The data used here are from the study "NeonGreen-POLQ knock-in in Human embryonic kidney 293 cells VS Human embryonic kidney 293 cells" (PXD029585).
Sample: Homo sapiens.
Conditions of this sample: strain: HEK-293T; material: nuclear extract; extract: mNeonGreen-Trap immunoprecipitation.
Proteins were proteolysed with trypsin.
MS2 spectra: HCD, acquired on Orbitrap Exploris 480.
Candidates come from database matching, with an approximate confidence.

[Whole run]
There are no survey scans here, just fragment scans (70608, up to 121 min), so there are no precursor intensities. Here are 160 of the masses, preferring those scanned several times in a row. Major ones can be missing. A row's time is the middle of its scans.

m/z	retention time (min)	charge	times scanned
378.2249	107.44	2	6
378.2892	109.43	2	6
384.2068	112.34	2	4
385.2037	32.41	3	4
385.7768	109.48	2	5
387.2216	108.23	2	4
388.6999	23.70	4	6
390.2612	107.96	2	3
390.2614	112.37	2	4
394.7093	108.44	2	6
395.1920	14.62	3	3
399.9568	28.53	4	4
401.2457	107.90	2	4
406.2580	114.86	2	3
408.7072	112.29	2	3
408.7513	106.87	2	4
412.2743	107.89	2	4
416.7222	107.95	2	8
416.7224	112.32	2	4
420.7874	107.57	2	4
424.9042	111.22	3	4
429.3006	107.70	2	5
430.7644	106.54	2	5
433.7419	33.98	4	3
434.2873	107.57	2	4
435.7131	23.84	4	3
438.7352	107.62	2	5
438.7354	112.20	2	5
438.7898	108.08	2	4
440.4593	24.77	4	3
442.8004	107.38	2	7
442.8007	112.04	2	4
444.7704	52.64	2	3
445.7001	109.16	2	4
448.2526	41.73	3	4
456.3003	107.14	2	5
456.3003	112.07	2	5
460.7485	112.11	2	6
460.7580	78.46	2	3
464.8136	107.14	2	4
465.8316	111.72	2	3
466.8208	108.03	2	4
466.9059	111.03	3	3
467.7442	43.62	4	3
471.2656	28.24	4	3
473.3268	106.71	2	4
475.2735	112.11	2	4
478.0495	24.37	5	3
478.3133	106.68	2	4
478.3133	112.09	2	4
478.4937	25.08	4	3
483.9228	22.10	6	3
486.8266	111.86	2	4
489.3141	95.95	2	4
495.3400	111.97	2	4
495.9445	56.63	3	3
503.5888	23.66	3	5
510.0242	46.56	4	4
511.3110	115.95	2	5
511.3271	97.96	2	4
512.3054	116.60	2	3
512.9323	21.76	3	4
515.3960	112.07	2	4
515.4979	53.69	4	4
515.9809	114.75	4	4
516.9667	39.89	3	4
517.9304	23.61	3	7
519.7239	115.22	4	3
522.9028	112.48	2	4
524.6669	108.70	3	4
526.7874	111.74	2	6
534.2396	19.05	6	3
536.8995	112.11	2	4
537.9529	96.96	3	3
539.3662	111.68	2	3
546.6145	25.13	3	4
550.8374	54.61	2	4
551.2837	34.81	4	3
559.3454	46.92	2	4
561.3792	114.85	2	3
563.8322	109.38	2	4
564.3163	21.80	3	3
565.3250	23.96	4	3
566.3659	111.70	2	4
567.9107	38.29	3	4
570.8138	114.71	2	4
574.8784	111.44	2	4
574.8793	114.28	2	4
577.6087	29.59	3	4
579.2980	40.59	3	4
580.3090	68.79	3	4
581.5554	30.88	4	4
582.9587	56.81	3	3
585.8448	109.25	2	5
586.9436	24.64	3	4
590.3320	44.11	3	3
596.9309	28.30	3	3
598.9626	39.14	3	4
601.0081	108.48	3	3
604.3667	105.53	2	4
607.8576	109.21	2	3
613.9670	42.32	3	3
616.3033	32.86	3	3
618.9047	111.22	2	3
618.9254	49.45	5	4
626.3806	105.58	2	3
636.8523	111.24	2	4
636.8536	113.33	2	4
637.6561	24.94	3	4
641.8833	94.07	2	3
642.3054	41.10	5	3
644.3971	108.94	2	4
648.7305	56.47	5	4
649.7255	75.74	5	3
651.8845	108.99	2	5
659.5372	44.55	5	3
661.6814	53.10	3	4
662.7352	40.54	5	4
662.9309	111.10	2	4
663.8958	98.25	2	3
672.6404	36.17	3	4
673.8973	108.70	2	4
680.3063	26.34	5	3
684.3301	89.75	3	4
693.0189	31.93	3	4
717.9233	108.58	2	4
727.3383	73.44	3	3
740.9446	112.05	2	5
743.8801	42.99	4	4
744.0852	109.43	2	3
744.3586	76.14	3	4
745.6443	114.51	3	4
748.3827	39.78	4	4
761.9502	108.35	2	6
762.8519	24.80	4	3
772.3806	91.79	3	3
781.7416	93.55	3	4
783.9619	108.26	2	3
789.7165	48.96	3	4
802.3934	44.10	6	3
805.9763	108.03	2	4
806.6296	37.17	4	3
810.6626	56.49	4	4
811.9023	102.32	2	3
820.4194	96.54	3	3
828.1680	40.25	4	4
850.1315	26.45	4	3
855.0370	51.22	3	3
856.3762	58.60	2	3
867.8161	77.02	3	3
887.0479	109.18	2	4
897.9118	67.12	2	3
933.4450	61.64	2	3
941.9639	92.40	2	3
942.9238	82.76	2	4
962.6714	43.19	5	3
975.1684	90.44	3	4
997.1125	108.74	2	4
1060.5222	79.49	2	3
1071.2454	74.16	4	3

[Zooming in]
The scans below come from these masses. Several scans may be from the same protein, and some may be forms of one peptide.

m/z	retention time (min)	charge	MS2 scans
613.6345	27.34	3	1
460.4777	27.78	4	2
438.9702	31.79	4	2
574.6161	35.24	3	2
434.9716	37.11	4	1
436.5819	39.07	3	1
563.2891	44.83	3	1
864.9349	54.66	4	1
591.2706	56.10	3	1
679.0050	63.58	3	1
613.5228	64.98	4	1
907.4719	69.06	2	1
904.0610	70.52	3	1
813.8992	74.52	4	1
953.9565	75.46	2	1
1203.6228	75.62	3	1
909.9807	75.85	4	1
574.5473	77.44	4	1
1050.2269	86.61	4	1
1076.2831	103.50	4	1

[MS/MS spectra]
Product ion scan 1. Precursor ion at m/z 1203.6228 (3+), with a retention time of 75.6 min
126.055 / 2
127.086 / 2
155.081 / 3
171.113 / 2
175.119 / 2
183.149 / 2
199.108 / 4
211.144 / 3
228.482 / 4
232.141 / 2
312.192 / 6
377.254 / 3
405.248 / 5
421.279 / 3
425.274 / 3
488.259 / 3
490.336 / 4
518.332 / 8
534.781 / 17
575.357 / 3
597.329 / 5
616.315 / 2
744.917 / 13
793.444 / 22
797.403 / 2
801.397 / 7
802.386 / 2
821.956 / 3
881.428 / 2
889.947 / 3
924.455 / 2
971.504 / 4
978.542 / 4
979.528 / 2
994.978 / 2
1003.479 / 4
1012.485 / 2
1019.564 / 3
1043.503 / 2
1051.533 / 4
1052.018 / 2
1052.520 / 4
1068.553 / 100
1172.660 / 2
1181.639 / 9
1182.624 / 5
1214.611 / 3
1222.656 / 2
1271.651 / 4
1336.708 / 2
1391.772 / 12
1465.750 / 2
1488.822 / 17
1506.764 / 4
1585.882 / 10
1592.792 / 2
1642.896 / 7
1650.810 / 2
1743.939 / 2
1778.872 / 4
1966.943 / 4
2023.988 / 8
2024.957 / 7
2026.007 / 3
Ion assignments: 175.12 = y1 | 232.14 = y2 | 488.26 = y5 | 616.32 = y6 | 801.40 = y8 | 971.50 = y10 | 1068.55 = y11 | 534.78 = y11++ | 1181.64 = y12 | 1391.77 = y14 | 1488.82 = y15 | 744.92 = y15++ | 1585.88 = y16 | 793.44 = y16++ | 1642.90 = y17 | 821.96 = y17++ | 1743.94 = y18 | 1506.76 = y30++ | 1592.79 = y32++ | 199.11 = b2 | 312.19 = b3 | 425.27 = b4 | 597.33 = b6 | 978.54 = b10 | 1222.66 = b12 | 1336.71 = b13 | 797.40 = b15++ | 1650.81 = b16 | 1778.87 = b17 | 889.95 = b17++ | 1966.94 = b19 | 2023.99 = b20 | 1012.49 = b20++ | 1214.61 = b24++ | 1051.53 = y11-NH3 | 881.43 = b17-NH3++ | 924.46 = b18-H2O++ | 1003.48 = b20-H2O++ | 1052.02 = b21-H2O++ | 1052.52 = b21-NH3++ | 171.11 = a2 | 127.09 = int(GP-CO) | 155.08 = int(GP) | 183.15 = int(PL-CO) | 211.14 = int(PL) | 405.25 = int(PPPL) | 421.28 = int(PPLI) | 518.33 = int(PPPLI) | 575.36 = int(PPLIPG)
Top hit: TPLLGDGPRAPFNQEGQSTGPPPLIPGLGQQGAQGR
Probability: 99%

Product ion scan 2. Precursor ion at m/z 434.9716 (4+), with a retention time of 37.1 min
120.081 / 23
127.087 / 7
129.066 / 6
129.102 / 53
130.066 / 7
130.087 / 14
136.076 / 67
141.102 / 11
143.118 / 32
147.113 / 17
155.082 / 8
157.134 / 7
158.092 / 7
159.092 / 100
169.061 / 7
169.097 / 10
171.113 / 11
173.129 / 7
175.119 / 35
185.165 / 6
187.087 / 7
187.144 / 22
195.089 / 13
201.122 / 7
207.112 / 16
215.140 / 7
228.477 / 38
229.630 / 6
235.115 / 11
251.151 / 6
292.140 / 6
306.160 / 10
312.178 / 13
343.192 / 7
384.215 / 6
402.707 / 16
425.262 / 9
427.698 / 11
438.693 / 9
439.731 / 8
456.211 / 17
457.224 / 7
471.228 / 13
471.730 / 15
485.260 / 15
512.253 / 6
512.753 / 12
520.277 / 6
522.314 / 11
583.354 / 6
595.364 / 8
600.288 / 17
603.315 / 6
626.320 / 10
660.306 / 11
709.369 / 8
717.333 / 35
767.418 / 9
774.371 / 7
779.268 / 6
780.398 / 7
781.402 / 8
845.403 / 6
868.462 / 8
Ion assignments: 175.12 = y1 | 306.16 = y2 | 660.31 = y5 | 717.33 = y6 | 427.70 = y7++ | 456.21 = y8++ | 512.75 = y9++ | 626.32 = y12++ | 155.08 = b2 | 292.14 = b3 | 600.29 = b7 | 158.09 = y1-NH3 | 127.09 = a2
Top hit: GPHPPGGLLGHGPQEMR
Probability: 99%

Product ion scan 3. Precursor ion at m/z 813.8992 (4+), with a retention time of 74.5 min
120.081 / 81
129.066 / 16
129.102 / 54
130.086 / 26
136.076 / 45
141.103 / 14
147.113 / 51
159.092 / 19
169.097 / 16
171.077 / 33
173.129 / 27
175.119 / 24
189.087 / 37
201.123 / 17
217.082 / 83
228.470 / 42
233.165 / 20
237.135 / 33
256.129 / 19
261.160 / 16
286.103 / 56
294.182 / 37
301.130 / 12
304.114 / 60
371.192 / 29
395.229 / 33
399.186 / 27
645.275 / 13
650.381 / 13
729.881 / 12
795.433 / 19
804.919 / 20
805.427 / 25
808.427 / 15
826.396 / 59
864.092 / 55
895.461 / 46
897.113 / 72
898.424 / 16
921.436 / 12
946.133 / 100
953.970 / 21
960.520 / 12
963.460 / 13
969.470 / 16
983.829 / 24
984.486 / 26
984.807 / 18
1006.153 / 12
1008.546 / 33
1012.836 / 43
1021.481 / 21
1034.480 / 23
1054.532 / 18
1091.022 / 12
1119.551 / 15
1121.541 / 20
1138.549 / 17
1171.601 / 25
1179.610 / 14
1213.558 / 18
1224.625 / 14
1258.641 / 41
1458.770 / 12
Ion assignments: 147.11 = y1 | 294.18 = y2 | 395.23 = y3 | 795.43 = y7 | 1138.55 = y10 | 953.97 = y17++ | 826.40 = y22+++ | 864.09 = y23+++ | 897.11 = y24+++ | 946.13 = y25+++ | 983.83 = y26+++ | 1012.84 = y27+++ | 217.08 = b2 | 304.11 = b3 | 129.10 = y1-H2O | 130.09 = y1-NH3 | 286.10 = b3-H2O | 399.19 = b4-H2O | 984.49 = b18-H2O++ | 189.09 = a2 | 173.13 = int(SL-CO) | 201.12 = int(SL) | 233.17 = int(LF-CO) | 261.16 = int(LF) | 120.08 = immonium F
Top hit: TDSLFVLPSRDDATPVRDEPMDAESITFK
Probability: 90%

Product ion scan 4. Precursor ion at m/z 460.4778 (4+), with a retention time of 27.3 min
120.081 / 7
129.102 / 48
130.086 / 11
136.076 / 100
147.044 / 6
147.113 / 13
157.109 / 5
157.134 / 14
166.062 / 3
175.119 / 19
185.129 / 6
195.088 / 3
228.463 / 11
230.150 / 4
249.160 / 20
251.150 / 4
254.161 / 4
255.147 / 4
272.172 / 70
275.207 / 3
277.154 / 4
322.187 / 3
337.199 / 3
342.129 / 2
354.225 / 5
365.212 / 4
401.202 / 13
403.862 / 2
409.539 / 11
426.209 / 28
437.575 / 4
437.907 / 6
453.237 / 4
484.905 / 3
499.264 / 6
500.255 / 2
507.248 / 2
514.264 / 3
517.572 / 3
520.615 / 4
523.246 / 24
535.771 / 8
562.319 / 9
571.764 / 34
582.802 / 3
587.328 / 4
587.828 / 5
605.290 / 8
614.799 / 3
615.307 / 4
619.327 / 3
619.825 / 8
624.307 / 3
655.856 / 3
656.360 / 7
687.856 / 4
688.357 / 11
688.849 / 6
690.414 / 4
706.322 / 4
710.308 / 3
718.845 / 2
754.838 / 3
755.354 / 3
Ion assignments: 175.12 = y1 | 272.17 = y2 | 254.16 = b2 | 426.21 = b4 | 409.54 = b10+++ | 484.91 = b12+++ | 523.25 = b13+++ | 157.11 = y1-H2O | 255.15 = y2-NH3 | 710.31 = y6-H2O | 605.29 = b10-NH3++ | 342.13 = int(DPE) | 120.08 = immonium F
Top hit: RPGDERFPRDPEDPR
Probability: 90%

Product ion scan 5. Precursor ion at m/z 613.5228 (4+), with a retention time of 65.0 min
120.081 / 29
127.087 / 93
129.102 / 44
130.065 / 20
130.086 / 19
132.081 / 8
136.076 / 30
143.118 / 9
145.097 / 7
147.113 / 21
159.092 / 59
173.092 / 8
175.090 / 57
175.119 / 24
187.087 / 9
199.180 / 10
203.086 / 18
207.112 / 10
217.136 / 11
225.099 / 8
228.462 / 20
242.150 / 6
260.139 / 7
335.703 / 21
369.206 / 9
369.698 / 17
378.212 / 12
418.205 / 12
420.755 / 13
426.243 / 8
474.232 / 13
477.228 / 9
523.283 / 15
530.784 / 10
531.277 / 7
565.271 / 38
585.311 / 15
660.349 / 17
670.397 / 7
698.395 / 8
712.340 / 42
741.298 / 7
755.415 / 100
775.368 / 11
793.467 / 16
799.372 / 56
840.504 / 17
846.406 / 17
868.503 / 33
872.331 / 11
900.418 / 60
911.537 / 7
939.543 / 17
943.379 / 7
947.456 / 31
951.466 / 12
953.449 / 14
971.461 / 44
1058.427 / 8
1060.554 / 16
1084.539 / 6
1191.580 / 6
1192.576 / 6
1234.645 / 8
Ion assignments: 147.11 = y1 | 523.28 = y5 | 660.35 = y6 | 775.37 = y7 | 846.41 = y8 | 947.46 = y9 | 474.23 = y9++ | 1060.55 = y10 | 530.78 = y10++ | 1191.58 = y11 | 203.09 = b2 | 943.38 = b8 | 129.10 = y1-H2O | 130.09 = y1-NH3 | 175.09 = a2 | 136.08 = immonium Y | 159.09 = immonium W | 1192.58 = y11 iso1
Top hit: AMTWSHNDMWMLTADHGGYVK
Probability: 99%
Probably co-isolated: TGRVGNLGLATSFFNER/3 at m/z 613.66, with 175.12 = y1 | 418.21 = y3 | 565.27 = y4 | 585.31 = b6 | 698.40 = b7 | 712.34 = y5 | 755.42 = b8 | 799.37 = y6 | 868.50 = b9 | 900.42 = y7 | 971.46 = y8 | 1084.54 = y9

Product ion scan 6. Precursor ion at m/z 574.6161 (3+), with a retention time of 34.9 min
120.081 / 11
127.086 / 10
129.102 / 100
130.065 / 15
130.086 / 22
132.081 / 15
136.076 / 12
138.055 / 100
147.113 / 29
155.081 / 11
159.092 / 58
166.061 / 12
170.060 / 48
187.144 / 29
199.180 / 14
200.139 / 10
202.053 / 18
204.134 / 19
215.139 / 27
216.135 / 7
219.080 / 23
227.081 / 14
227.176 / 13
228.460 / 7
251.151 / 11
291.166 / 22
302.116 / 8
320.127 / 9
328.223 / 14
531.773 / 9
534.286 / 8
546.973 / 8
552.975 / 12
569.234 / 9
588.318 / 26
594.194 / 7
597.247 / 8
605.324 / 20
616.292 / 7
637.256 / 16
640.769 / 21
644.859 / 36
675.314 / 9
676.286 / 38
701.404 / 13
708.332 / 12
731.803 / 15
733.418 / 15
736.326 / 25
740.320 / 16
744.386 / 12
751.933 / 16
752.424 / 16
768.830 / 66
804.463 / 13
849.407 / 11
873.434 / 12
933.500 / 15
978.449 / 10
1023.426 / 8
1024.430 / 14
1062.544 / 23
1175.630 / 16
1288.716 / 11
Ion assignments: 147.11 = y1 | 616.29 = y5 | 744.39 = y6 | 873.43 = y7 | 637.26 = b5 | 736.33 = b6 | 849.41 = b7 | 978.45 = b8 | 675.31 = b11++ | 129.10 = y1-H2O | 130.09 = y1-NH3 | 534.29 = y9-H2O++ | 708.33 = a6 | 136.08 = immonium Y
Top hit: DRDYSVLEKENPEK
Probability: 90%
Probably co-isolated: AM[Oxidation]TILLEEAKAKDSGK/3 at m/z 574.31, with 204.13 = y2 | 219.08 = b2 | 291.17 = y3 | 320.13 = b3 | 605.32 = y6 | 733.42 = y7 | 933.50 = y9 | 1062.54 = y10 | 1175.63 = y11 | 1288.72 = y12

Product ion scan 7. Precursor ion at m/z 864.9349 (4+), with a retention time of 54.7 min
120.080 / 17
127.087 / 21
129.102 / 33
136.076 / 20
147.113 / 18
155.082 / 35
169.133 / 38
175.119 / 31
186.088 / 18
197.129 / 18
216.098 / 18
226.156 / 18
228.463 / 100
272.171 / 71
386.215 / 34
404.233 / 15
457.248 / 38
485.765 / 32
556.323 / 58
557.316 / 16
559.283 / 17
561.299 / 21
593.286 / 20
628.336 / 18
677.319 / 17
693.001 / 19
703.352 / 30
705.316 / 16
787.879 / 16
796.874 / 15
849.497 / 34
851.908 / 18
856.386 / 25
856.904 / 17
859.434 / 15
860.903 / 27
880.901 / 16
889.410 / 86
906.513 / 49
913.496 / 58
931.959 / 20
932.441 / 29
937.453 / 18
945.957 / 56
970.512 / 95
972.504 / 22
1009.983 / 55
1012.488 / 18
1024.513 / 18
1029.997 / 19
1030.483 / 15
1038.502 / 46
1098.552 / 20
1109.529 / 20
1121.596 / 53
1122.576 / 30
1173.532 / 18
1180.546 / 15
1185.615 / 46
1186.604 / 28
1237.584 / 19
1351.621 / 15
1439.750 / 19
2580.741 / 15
Ion assignments: 175.12 = y1 | 272.17 = y2 | 386.22 = y3 | 556.32 = y5 | 703.35 = y6 | 913.50 = y8 | 457.25 = y8++ | 970.51 = y9 | 485.77 = y9++ | 1098.55 = y10 | 1185.62 = y11 | 705.32 = b7 | 1109.53 = b11 | 1237.58 = b12 | 1351.62 = b14 | 796.87 = b17++ | 860.90 = b18++ | 889.41 = b19++ | 593.29 = b19+++ | 945.96 = b20++ | 1009.98 = b21++ | 1038.50 = b22++ | 1024.51 = b32+++ | 849.50 = y8-CH4SO | 906.51 = y9-CH4SO | 787.88 = b17-H2O++ | 851.91 = b18-H2O++ | 880.90 = b19-NH3++ | 937.45 = b20-NH3++ | 1030.00 = b22-NH3++ | 677.32 = a7 | 127.09 = int(GP-CO) | 155.08 = int(GP) | 169.13 = int(PV-CO) | 186.09 = int(QG) | 197.13 = int(PV) | 216.10 = int(SQ)
Top hit: GMQGPPHPHGIQGGPGSQGIQGPVSQGPLM[Oxidation]GLNPR
Probability: 99%

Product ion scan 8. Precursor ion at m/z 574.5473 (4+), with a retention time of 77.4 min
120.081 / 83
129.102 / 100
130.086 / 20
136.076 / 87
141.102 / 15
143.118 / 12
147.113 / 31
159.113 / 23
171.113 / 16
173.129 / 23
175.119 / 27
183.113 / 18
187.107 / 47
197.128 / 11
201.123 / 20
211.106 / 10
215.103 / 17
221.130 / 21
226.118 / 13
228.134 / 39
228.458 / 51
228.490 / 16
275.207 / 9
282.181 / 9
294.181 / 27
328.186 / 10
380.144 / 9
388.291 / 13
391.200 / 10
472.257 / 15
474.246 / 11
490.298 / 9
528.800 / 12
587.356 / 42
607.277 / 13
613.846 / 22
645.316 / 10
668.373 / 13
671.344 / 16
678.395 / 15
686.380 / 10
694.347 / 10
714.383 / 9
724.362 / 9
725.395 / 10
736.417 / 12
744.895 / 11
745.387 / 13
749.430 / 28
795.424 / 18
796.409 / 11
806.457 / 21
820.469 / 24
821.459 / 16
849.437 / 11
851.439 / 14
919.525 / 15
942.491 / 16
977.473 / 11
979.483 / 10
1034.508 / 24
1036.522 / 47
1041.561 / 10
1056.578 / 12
Ion assignments: 147.11 = y1 | 275.21 = y2 | 388.29 = y3 | 806.46 = y7 | 919.53 = y8 | 1056.58 = y9 | 528.80 = y9++ | 613.85 = y11++ | 744.90 = y13++ | 795.42 = y14++ | 1034.51 = y18++ | 228.13 = b2 | 391.20 = b3 | 607.28 = b5 | 129.10 = y1-H2O | 130.09 = y1-NH3 | 211.11 = b2-NH3 | 380.14 = int(YDT) | 120.08 = immonium F | 136.08 = immonium Y
Top hit: LNYDTVTFDGLHISLCDLKK
Probability: 99%

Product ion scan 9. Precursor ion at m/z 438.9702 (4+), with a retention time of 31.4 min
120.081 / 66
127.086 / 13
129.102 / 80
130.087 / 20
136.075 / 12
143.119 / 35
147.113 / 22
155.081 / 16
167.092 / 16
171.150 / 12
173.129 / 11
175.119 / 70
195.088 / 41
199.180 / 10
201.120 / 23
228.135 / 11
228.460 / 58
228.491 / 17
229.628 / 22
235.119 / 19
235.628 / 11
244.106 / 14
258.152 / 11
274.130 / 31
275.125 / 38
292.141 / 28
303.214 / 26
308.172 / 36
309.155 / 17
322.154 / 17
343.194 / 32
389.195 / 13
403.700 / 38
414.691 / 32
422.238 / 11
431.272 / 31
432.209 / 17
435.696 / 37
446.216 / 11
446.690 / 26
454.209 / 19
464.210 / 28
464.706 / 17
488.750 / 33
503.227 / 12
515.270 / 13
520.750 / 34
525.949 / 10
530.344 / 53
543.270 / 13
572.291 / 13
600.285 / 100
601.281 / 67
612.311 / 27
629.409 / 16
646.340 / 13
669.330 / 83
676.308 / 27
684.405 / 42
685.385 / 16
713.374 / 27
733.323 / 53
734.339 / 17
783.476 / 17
Compared with scan 2, the neutral mass is about 15.99 Da heavier. Recurring here: that scan's b2, b3, b7 and y1. Shifted by that mass, divided by the ion's charge: that scan's y2 to 322.15, y5 to 676.31, y6 to 733.32, y7++ to 435.70, y8++ to 464.21.
Ion assignments: 175.12 = y1 | 322.15 = y2 | 676.31 = y5 | 733.32 = y6 | 435.70 = y7++ | 464.21 = y8++ | 520.75 = y9++ | 155.08 = b2 | 292.14 = b3 | 389.20 = b4 | 543.27 = b6 | 600.29 = b7 | 713.37 = b8 | 612.31 = y5-CH4SO | 669.33 = y6-CH4SO | 403.70 = y7-CH4SO++ | 432.21 = y8-CH4SO++ | 488.75 = y9-CH4SO++ | 274.13 = b3-H2O | 127.09 = a2 | 515.27 = a6 | 572.29 = a7 | 228.14 = int(GGL) | 308.17 = int(LGH) | 309.16 = int(PPGG) | 422.24 = int(PPGGL)
Top hit: GPHPPGGLLGHGPQEM[Oxidation]R
Probability: 99%

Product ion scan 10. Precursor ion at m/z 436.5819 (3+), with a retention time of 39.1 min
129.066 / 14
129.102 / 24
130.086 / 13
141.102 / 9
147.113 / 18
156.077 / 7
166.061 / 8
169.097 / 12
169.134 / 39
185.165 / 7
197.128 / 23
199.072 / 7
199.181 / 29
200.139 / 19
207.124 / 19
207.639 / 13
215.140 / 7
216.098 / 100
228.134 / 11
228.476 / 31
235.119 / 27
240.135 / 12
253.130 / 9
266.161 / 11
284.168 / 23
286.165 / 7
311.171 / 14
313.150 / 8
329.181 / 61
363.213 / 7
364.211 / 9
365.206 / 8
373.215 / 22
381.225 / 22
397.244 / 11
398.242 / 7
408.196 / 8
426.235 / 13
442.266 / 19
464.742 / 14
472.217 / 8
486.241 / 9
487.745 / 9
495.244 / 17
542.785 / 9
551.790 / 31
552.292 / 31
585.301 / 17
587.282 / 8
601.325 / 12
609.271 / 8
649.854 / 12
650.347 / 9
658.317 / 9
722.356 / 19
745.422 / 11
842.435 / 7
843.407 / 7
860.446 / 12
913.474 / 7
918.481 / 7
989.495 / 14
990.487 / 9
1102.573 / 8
Ion assignments: 147.11 = y1 | 587.28 = y5 | 658.32 = y6 | 842.44 = y8 | 913.47 = y9 | 129.10 = y1-H2O | 130.09 = y1-NH3 | 199.18 = a2
Top hit: ILPAAALASEHSK
Probability: 85%
Probably co-isolated: TNIIPVIEDARHPHK/4 at m/z 435.74, with 216.10 = b2 | 329.18 = b3 | 381.23 = y3 | 442.27 = b4 | 745.42 = y6 | 860.45 = y7 | 989.50 = y8 | 1102.57 = y9

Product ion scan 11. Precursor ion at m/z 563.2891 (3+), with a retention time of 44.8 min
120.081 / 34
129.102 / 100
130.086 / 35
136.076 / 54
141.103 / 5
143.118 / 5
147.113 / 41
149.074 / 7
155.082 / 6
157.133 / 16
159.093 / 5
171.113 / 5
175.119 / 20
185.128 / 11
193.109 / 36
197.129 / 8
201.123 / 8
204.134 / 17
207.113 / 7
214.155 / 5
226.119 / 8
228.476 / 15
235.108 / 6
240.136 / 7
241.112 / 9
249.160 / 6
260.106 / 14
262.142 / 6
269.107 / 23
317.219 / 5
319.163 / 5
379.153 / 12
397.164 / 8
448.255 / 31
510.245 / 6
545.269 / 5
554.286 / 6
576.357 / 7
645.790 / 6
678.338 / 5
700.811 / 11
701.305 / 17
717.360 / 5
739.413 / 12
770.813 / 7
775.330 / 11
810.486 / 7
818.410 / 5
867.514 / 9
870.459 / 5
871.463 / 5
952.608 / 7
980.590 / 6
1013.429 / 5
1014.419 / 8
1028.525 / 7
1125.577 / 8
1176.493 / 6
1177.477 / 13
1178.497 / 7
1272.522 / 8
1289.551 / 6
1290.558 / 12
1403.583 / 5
Ion assignments: 147.11 = y1 | 204.13 = y2 | 448.26 = y4 | 576.36 = y5 | 739.41 = y6 | 870.46 = y7 | 1028.53 = y9 | 1125.58 = y10 | 717.36 = b7 | 818.41 = b8 | 129.10 = y1-H2O | 130.09 = y1-NH3 | 554.29 = y10-H2O++ | 240.14 = b2-H2O | 545.27 = b5-H2O | 226.12 = int(APG) | 120.08 = immonium F | 136.08 = immonium Y | 871.46 = y7 iso1
Top hit: KESFAPGTMYKPFGK
Probability: 99%

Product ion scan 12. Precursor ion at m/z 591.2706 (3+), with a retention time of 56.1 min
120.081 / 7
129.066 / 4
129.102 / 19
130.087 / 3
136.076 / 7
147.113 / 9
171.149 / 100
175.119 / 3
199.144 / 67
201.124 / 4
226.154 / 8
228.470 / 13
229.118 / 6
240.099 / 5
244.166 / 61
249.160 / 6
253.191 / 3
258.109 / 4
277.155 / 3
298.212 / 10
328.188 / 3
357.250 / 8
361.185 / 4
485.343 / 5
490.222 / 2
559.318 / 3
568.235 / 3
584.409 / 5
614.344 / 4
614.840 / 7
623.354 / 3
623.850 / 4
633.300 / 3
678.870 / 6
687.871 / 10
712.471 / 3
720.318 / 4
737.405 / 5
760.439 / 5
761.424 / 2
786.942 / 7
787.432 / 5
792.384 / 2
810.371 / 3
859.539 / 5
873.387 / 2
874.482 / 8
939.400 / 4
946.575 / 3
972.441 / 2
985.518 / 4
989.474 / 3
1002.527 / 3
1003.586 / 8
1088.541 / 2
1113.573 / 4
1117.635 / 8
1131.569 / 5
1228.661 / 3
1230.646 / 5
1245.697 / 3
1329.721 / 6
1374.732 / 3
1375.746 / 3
Ion assignments: 175.12 = y1 | 361.19 = y3 | 490.22 = y4 | 720.32 = y6 | 568.24 = b5 | 810.37 = b7 | 939.40 = b8
Top hit: SDEHVLEELETEGER
Probability: 90%
Probably co-isolated: VVVVEQNGSFQVKIPK/3 at m/z 591.01, with 147.11 = y1 | 199.14 = b2 | 244.17 = y2 | 298.21 = b3 | 357.25 = y3 | 485.34 = y4 | 712.47 = y6 | 859.54 = y7 | 946.58 = y8 | 1117.64 = y10 | 1245.70 = y11

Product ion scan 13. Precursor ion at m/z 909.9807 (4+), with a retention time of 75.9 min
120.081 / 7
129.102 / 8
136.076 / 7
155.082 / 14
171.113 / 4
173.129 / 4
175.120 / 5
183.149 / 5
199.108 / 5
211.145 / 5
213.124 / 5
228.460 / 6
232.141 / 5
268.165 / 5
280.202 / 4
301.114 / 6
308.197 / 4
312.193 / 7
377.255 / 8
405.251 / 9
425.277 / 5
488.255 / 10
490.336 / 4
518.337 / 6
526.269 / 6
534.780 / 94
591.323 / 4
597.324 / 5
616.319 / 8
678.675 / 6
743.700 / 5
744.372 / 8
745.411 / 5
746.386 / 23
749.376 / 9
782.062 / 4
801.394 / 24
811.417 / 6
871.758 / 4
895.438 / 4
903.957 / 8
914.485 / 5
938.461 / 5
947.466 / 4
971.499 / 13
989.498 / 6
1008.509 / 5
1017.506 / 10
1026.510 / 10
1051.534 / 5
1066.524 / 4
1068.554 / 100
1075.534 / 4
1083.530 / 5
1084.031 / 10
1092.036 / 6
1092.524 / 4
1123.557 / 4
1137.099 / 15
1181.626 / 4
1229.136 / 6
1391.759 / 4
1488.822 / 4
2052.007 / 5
Relative to scan 1, this peptide measures about 28.05 Da heavier. Shared peaks include scan 1's y6, y8, y10, y11, y11++, y12, y14 and y15. Shifted by that mass, divided by the ion's charge: that scan's b15++ to 811.42, b17++ to 903.96, b20 to 2052.01, b20++ to 1026.51.
Ion assignments: 175.12 = y1 | 232.14 = y2 | 488.26 = y5 | 616.32 = y6 | 744.37 = y7 | 801.39 = y8 | 914.49 = y9 | 971.50 = y10 | 1068.55 = y11 | 534.78 = y11++ | 1181.63 = y12 | 591.32 = y12++ | 1391.76 = y14 | 1488.82 = y15 | 1137.10 = y23++ | 199.11 = b2 | 312.19 = b3 | 425.28 = b4 | 597.32 = b6 | 811.42 = b15++ | 903.96 = b17++ | 947.47 = b18++ | 2052.01 = b20 | 1026.51 = b20++ | 1123.56 = b22++ | 1051.53 = y11-NH3 | 526.27 = y11-NH3++ | 895.44 = b17-NH3++ | 938.46 = b18-H2O++ | 989.50 = b19-NH3++ | 1017.51 = b20-H2O++ | 1066.52 = b21-NH3++ | 171.11 = a2 | 155.08 = int(GP) | 183.15 = int(PL-CO) | 211.15 = int(PL) | 268.17 = int(IPG) | 308.20 = int(PPL) | 405.25 = int(PPPL) | 518.34 = int(PPPLI) | 120.08 = immonium F
Top hit: TPLLGDGPR[Dimethyl]APFNQEGQSTGPPPLIPGLGQQGAQGR
Probability: 75%

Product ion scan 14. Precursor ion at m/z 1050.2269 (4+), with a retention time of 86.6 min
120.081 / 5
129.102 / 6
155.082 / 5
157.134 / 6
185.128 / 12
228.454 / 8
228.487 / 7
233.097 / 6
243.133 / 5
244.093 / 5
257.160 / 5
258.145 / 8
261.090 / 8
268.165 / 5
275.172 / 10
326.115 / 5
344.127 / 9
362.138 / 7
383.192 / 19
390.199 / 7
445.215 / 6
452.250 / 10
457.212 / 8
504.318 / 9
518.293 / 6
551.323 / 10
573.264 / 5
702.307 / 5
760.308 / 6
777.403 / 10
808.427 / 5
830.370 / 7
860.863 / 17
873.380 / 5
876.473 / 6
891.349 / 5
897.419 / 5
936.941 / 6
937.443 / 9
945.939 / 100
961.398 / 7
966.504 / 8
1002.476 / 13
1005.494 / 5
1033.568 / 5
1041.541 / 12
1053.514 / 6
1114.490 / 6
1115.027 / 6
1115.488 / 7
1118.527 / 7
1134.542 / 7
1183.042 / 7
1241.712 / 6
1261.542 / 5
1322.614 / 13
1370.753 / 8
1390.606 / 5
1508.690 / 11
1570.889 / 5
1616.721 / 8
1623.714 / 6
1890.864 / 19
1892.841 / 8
Ion assignments: 275.17 = y2 | 390.20 = y3 | 518.29 = y4 | 777.40 = y6 | 876.47 = y7 | 1005.49 = y8 | 1134.54 = y9 | 1322.61 = y11 | 1508.69 = y12 | 1623.71 = y13 | 897.42 = y15++ | 1890.86 = y16 | 945.94 = y16++ | 1002.48 = y17++ | 1118.53 = y19++ | 1183.04 = y20++ | 185.13 = b2 | 445.22 = b4 | 573.26 = b5 | 702.31 = b6 | 830.37 = b7 | 961.40 = b8 | 1261.54 = b11 | 1390.61 = b12 | 860.86 = b15++ | 129.10 = y1-H2O | 257.16 = y2-H2O | 258.15 = y2-NH3 | 936.94 = y16-H2O++ | 937.44 = y16-NH3++ | 157.13 = a2 | 155.08 = int(PG) | 233.10 = int(MT) | 243.13 = int(EI) | 244.09 = int(NE) | 261.09 = int(ME) | 268.17 = int(IPG) | 344.13 = int(EMT-H2O) | 362.14 = int(EMT) | 383.19 = int(PGLD)
Top hit: LAMEQEQMGKDESNEIEMTIPGLDWGMEEVMQKDQK
Probability: 99%

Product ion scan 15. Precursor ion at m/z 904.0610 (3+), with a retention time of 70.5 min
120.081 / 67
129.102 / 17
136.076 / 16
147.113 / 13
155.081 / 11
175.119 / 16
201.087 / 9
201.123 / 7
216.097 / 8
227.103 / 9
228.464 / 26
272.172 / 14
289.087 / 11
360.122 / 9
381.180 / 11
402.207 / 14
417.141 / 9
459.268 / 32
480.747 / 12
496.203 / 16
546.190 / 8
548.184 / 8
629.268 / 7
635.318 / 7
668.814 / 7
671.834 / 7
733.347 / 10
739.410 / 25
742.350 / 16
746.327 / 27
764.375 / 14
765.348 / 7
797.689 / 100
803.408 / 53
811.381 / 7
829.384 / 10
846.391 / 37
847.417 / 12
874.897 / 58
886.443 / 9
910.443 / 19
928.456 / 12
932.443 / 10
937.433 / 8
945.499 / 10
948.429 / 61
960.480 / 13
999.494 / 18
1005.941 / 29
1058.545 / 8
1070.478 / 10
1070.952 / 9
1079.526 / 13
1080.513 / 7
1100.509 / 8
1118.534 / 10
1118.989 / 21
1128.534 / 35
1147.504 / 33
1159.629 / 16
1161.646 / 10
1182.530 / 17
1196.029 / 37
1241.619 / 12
Ion assignments: 175.12 = y1 | 960.48 = y9 | 480.75 = y9++ | 668.81 = y12++ | 733.35 = y13++ | 846.39 = y15++ | 874.90 = y16++ | 948.43 = y17++ | 1005.94 = y18++ | 1070.48 = y19++ | 1118.99 = y20++ | 1147.50 = y21++ | 1196.03 = y22++ | 797.69 = y22+++ | 381.18 = int(PGPE) | 496.20 = int(PGPED) | 120.08 = immonium F
Top hit: DGFPGPEDFGPEENFDASEEAAR[Methyl]GR
Probability: 40%
Other candidates: DGFPGPEDFGPEENFDASE[Methyl]EAARGR (20%); DGFPGPEDFGPEENFDASEE[Methyl]AARGR (20%)

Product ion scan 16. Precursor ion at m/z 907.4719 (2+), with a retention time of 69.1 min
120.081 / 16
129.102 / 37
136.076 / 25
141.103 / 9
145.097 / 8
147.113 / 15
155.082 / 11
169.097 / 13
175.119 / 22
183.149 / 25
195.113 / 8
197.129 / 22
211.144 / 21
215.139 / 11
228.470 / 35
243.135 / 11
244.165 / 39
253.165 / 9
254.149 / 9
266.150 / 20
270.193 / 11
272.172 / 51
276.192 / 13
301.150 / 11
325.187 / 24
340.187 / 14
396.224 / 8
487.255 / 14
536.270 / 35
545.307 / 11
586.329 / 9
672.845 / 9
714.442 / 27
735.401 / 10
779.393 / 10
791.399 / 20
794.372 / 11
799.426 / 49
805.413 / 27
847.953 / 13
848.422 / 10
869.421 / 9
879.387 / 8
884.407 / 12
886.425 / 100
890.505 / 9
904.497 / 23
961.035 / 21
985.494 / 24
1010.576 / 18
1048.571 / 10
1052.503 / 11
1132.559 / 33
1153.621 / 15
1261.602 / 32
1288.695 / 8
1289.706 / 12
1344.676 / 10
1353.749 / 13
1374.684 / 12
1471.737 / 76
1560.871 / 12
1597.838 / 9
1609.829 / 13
Ion assignments: 175.12 = y1 | 545.31 = y4 | 886.43 = y7 | 985.49 = y8 | 1132.56 = y9 | 1261.60 = y10 | 1374.68 = y11 | 1471.74 = y12 | 215.14 = b2 | 791.40 = y13-H2O++ | 197.13 = b2-H2O | 325.19 = b3-H2O | 340.19 = int(PIE) | 487.26 = int(PIEF) | 120.08 = immonium F
Top hit: LTQPIEFVPEDEIQR
Probability: 99%
Probably co-isolated: IRPPHLPPTSASSQQPLLVPPAPAESSQAVMSLPK/4 at m/z 908.00, with 147.11 = y1 | 244.17 = y2 | 270.19 = b2 | 714.44 = b6 | 1344.68 = y13 | 1597.84 = b15 | 1609.83 = y16

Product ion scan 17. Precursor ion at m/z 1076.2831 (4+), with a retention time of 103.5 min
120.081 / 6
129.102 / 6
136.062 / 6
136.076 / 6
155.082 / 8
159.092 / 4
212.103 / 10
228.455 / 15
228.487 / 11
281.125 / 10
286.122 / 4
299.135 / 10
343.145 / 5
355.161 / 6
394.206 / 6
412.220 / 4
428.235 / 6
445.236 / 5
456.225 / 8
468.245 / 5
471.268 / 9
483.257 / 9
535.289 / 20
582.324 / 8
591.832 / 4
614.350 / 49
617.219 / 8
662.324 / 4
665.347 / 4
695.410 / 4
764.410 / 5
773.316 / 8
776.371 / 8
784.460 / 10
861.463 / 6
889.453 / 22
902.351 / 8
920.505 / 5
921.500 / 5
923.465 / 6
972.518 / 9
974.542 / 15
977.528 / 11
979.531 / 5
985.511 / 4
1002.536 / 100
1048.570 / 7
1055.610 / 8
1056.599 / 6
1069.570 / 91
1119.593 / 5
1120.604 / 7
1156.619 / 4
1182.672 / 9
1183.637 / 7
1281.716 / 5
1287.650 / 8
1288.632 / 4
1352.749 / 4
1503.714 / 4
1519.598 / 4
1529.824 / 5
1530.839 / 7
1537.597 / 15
Ion assignments: 614.35 = y5 | 784.46 = y7 | 972.52 = y9 | 1069.57 = y10 | 535.29 = y10++ | 591.83 = y11++ | 1281.72 = y12 | 1352.75 = y13 | 662.32 = b5 | 776.37 = b6 | 889.45 = b7 | 445.24 = b7++ | 1002.54 = b8 | 1156.62 = b10 | 1287.65 = b11 | 1503.71 = b13 | 129.10 = y1-H2O | 985.51 = b8-NH3 | 861.46 = a7 | 974.54 = a8 | 155.08 = int(PG) | 212.10 = int(PN) | 281.13 = int(PNS-H2O) | 286.12 = int(PGM) | 299.14 = int(PNS) | 343.15 = int(PGMG) | 355.16 = int(PEQ) | 412.22 = int(PNSL) | 456.23 = int(PGMGI) | 468.25 = int(IPEQ) | 483.26 = int(PNSLA) | 582.32 = int(PNSLAV) | 617.22 = int(PGMSED) | 136.08 = immonium Y
Top hit: DRYNLNLLPGMSEDGVEYDDLEPNSLAVIPGMGIPEQLK
Probability: 90%

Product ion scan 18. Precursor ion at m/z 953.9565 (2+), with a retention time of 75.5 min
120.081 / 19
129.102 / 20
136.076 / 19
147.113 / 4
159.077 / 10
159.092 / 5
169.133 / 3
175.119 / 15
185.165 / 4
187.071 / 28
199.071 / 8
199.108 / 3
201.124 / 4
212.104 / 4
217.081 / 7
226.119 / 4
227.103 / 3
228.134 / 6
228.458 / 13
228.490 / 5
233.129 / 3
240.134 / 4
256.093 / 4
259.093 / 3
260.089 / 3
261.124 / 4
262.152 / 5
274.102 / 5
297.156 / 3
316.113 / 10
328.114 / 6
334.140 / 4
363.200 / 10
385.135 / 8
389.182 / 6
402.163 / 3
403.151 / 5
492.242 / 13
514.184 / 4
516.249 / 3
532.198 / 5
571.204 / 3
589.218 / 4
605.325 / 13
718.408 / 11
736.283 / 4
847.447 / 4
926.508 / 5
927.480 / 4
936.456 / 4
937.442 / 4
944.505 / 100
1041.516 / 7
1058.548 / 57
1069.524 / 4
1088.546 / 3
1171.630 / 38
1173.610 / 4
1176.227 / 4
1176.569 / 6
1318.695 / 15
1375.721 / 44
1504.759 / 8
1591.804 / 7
Ion assignments: 175.12 = y1 | 262.15 = y2 | 363.20 = y3 | 492.24 = y4 | 605.33 = y5 | 718.41 = y6 | 847.45 = y7 | 944.51 = y8 | 1058.55 = y9 | 1171.63 = y10 | 1318.70 = y11 | 1375.72 = y12 | 1504.76 = y13 | 1591.80 = y14 | 187.07 = b2 | 316.11 = b3 | 403.15 = b4 | 532.20 = b5 | 589.22 = b6 | 736.28 = b7 | 926.51 = y8-H2O | 927.48 = y8-NH3 | 1041.52 = y9-NH3 | 385.14 = b4-H2O | 514.18 = b5-H2O | 571.20 = b6-H2O | 159.08 = a2 | 199.07 = int(ES-H2O) | 199.11 = int(PE-CO) | 212.10 = int(NP) | 217.08 = int(ES) | 227.10 = int(PE) | 228.13 = int(LN) | 256.09 = int(SEG-H2O) | 259.09 = int(EE) | 274.10 = int(SEG) | 334.14 = int(EGF) | 120.08 = immonium F
Top hit: GEESEGFLNPELLETSR
Probability: 99%

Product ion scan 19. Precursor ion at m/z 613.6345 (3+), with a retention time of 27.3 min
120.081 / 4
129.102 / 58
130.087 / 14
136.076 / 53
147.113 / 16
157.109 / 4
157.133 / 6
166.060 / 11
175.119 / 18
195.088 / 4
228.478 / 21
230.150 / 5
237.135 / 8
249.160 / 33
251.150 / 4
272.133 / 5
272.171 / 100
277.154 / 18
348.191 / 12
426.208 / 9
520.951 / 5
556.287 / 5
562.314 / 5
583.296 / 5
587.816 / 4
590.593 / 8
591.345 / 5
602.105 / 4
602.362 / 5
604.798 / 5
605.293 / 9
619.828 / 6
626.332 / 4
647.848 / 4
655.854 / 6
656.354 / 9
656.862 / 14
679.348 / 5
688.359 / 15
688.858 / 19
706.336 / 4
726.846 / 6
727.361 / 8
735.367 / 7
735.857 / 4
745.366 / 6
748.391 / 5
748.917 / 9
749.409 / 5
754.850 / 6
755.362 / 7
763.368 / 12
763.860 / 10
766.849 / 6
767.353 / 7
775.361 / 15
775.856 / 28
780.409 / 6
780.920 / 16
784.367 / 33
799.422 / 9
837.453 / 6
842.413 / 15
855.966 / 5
The same neutral mass as scan 4, at another charge and at about the same time. Recurring here: scan 4's b4, y1 and y2.
Ion assignments: 175.12 = y1 | 272.17 = y2 | 426.21 = b4 | 556.29 = b9++ | 726.85 = b12++ | 784.37 = b13++ | 157.11 = y1-H2O | 237.14 = b2-NH3 | 604.80 = b10-H2O++ | 605.29 = b10-NH3++ | 775.36 = b13-H2O++ | 775.86 = b13-NH3++ | 120.08 = immonium F
Top hit: RPGDERFPRDPEDPR
Probability: 90%

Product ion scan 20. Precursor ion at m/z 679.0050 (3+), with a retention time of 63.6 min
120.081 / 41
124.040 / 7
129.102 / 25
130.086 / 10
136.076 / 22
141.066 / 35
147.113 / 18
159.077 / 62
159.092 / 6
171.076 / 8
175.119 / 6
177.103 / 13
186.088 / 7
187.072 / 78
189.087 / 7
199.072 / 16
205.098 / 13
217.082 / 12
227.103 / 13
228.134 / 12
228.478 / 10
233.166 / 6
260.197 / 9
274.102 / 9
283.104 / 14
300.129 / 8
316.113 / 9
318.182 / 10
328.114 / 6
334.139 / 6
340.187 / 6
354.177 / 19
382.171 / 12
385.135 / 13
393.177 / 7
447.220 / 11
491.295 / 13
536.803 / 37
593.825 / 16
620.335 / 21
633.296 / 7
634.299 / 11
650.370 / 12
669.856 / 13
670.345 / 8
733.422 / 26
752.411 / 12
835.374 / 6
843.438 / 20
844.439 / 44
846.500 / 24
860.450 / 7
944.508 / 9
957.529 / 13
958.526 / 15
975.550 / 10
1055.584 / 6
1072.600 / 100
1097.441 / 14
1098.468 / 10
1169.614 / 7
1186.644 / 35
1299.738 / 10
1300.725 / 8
Relative to scan 18, the neutral mass is about 128.09 Da heavier. Recurring here: scan 18's b2 and b3. Moved by the same mass: that scan's y3 to 491.30 (y4 here), y4 to 620.34 (y5 here), y5 to 733.42 (y6 here), y6 to 846.50 (y7 here), y7 to 975.55 (y8 here).
Ion assignments: 147.11 = y1 | 491.30 = y4 | 620.34 = y5 | 733.42 = y6 | 846.50 = y7 | 975.55 = y8 | 1072.60 = y9 | 536.80 = y9++ | 1186.64 = y10 | 593.83 = y10++ | 1299.74 = y11 | 650.37 = y11++ | 752.41 = y13++ | 860.45 = y15++ | 187.07 = b2 | 316.11 = b3 | 129.10 = y1-H2O | 130.09 = y1-NH3 | 957.53 = y8-H2O | 958.53 = y8-NH3 | 1055.58 = y9-NH3 | 1169.61 = y10-NH3 | 385.14 = b4-H2O | 159.08 = a2 | 171.08 = int(TS-H2O) | 177.10 = int(GF-CO) | 189.09 = int(TS) | 199.07 = int(ES-H2O) | 205.10 = int(GF) | 217.08 = int(ES) | 227.10 = int(PE) | 228.13 = int(LN) | 274.10 = int(SEG) | 318.18 = int(GFL) | 334.14 = int(EGF) | 340.19 = int(PEL) | 120.08 = immonium F
Top hit: GEESEGFLNPELLETSRK
Probability: 99%
Probably co-isolated: QGNVLPLWGNEK/2 at m/z 677.86, with 186.09 = b2 | 300.13 = b3 | 447.22 = y4 | 633.30 = y5 | 843.44 = y7

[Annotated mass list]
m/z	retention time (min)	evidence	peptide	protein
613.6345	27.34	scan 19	RPGDERFPRDPEDPR	WDR33
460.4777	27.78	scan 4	RPGDERFPRDPEDPR	WDR33
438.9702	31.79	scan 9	GPHPPGGLLGHGPQEM[Oxidation]R	WDR33
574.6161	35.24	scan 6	DRDYSVLEKENPEK	RBBP6
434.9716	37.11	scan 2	GPHPPGGLLGHGPQEMR	WDR33
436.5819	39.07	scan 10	ILPAAALASEHSK	RBBP6
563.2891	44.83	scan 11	KESFAPGTMYKPFGK	RBM41
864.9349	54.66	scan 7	GMQGPPHPHGIQGGPGSQGIQGPVSQGPLM[Oxidation]GLNPR	WDR33
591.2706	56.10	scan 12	SDEHVLEELETEGER	RBM41
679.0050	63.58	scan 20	GEESEGFLNPELLETSRK	RBBP6
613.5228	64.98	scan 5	AMTWSHNDMWMLTADHGGYVK	WDR33
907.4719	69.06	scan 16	LTQPIEFVPEDEIQR	RBM41
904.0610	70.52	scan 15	DGFPGPEDFGPEENFDASEEAAR[Methyl]GR (site uncertain)	WDR33
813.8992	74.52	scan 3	TDSLFVLPSRDDATPVRDEPMDAESITFK	RBBP6
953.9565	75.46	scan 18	GEESEGFLNPELLETSR	RBBP6
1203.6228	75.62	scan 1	TPLLGDGPRAPFNQEGQSTGPPPLIPGLGQQGAQGR	WDR33
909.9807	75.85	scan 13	TPLLGDGPR[Dimethyl]APFNQEGQSTGPPPLIPGLGQQGAQGR (uncertain)	WDR33, if the peptide is right
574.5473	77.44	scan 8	LNYDTVTFDGLHISLCDLKK	RBBP6
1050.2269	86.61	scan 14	LAMEQEQMGKDESNEIEMTIPGLDWGMEEVMQKDQK	WDR33
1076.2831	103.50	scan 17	DRYNLNLLPGMSEDGVEYDDLEPNSLAVIPGMGIPEQLK	WDR33

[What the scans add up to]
- Scans 1, 2, 4, 5, 7, 9, 14, 15, 17 and 19: 8 peptides of pre-mRNA 3' end processing protein WDR33 (WDR33, Q9C0J8). These scans cover residues 166-186, 413-487, 748-782, 812-828, 907-942, 1081-1095 and 1122-1146 of its 1336 residues. Scan 13 may belong here too.
- Scans 3, 6, 8, 10, 18 and 20: 6 peptides of E3 ubiquitin-protein ligase RBBP6 (RBBP6, Q7Z6E9). These scans cover residues 12-31, 436-448, 942-959, 971-999 and 1405-1418 of its 1792 residues.
- Scans 11, 12 and 16: 3 peptides of RNA-binding protein 41 (RBM41, Q96IZ5). These scans cover residues 10-24, 47-61 and 271-285 of its 413 residues.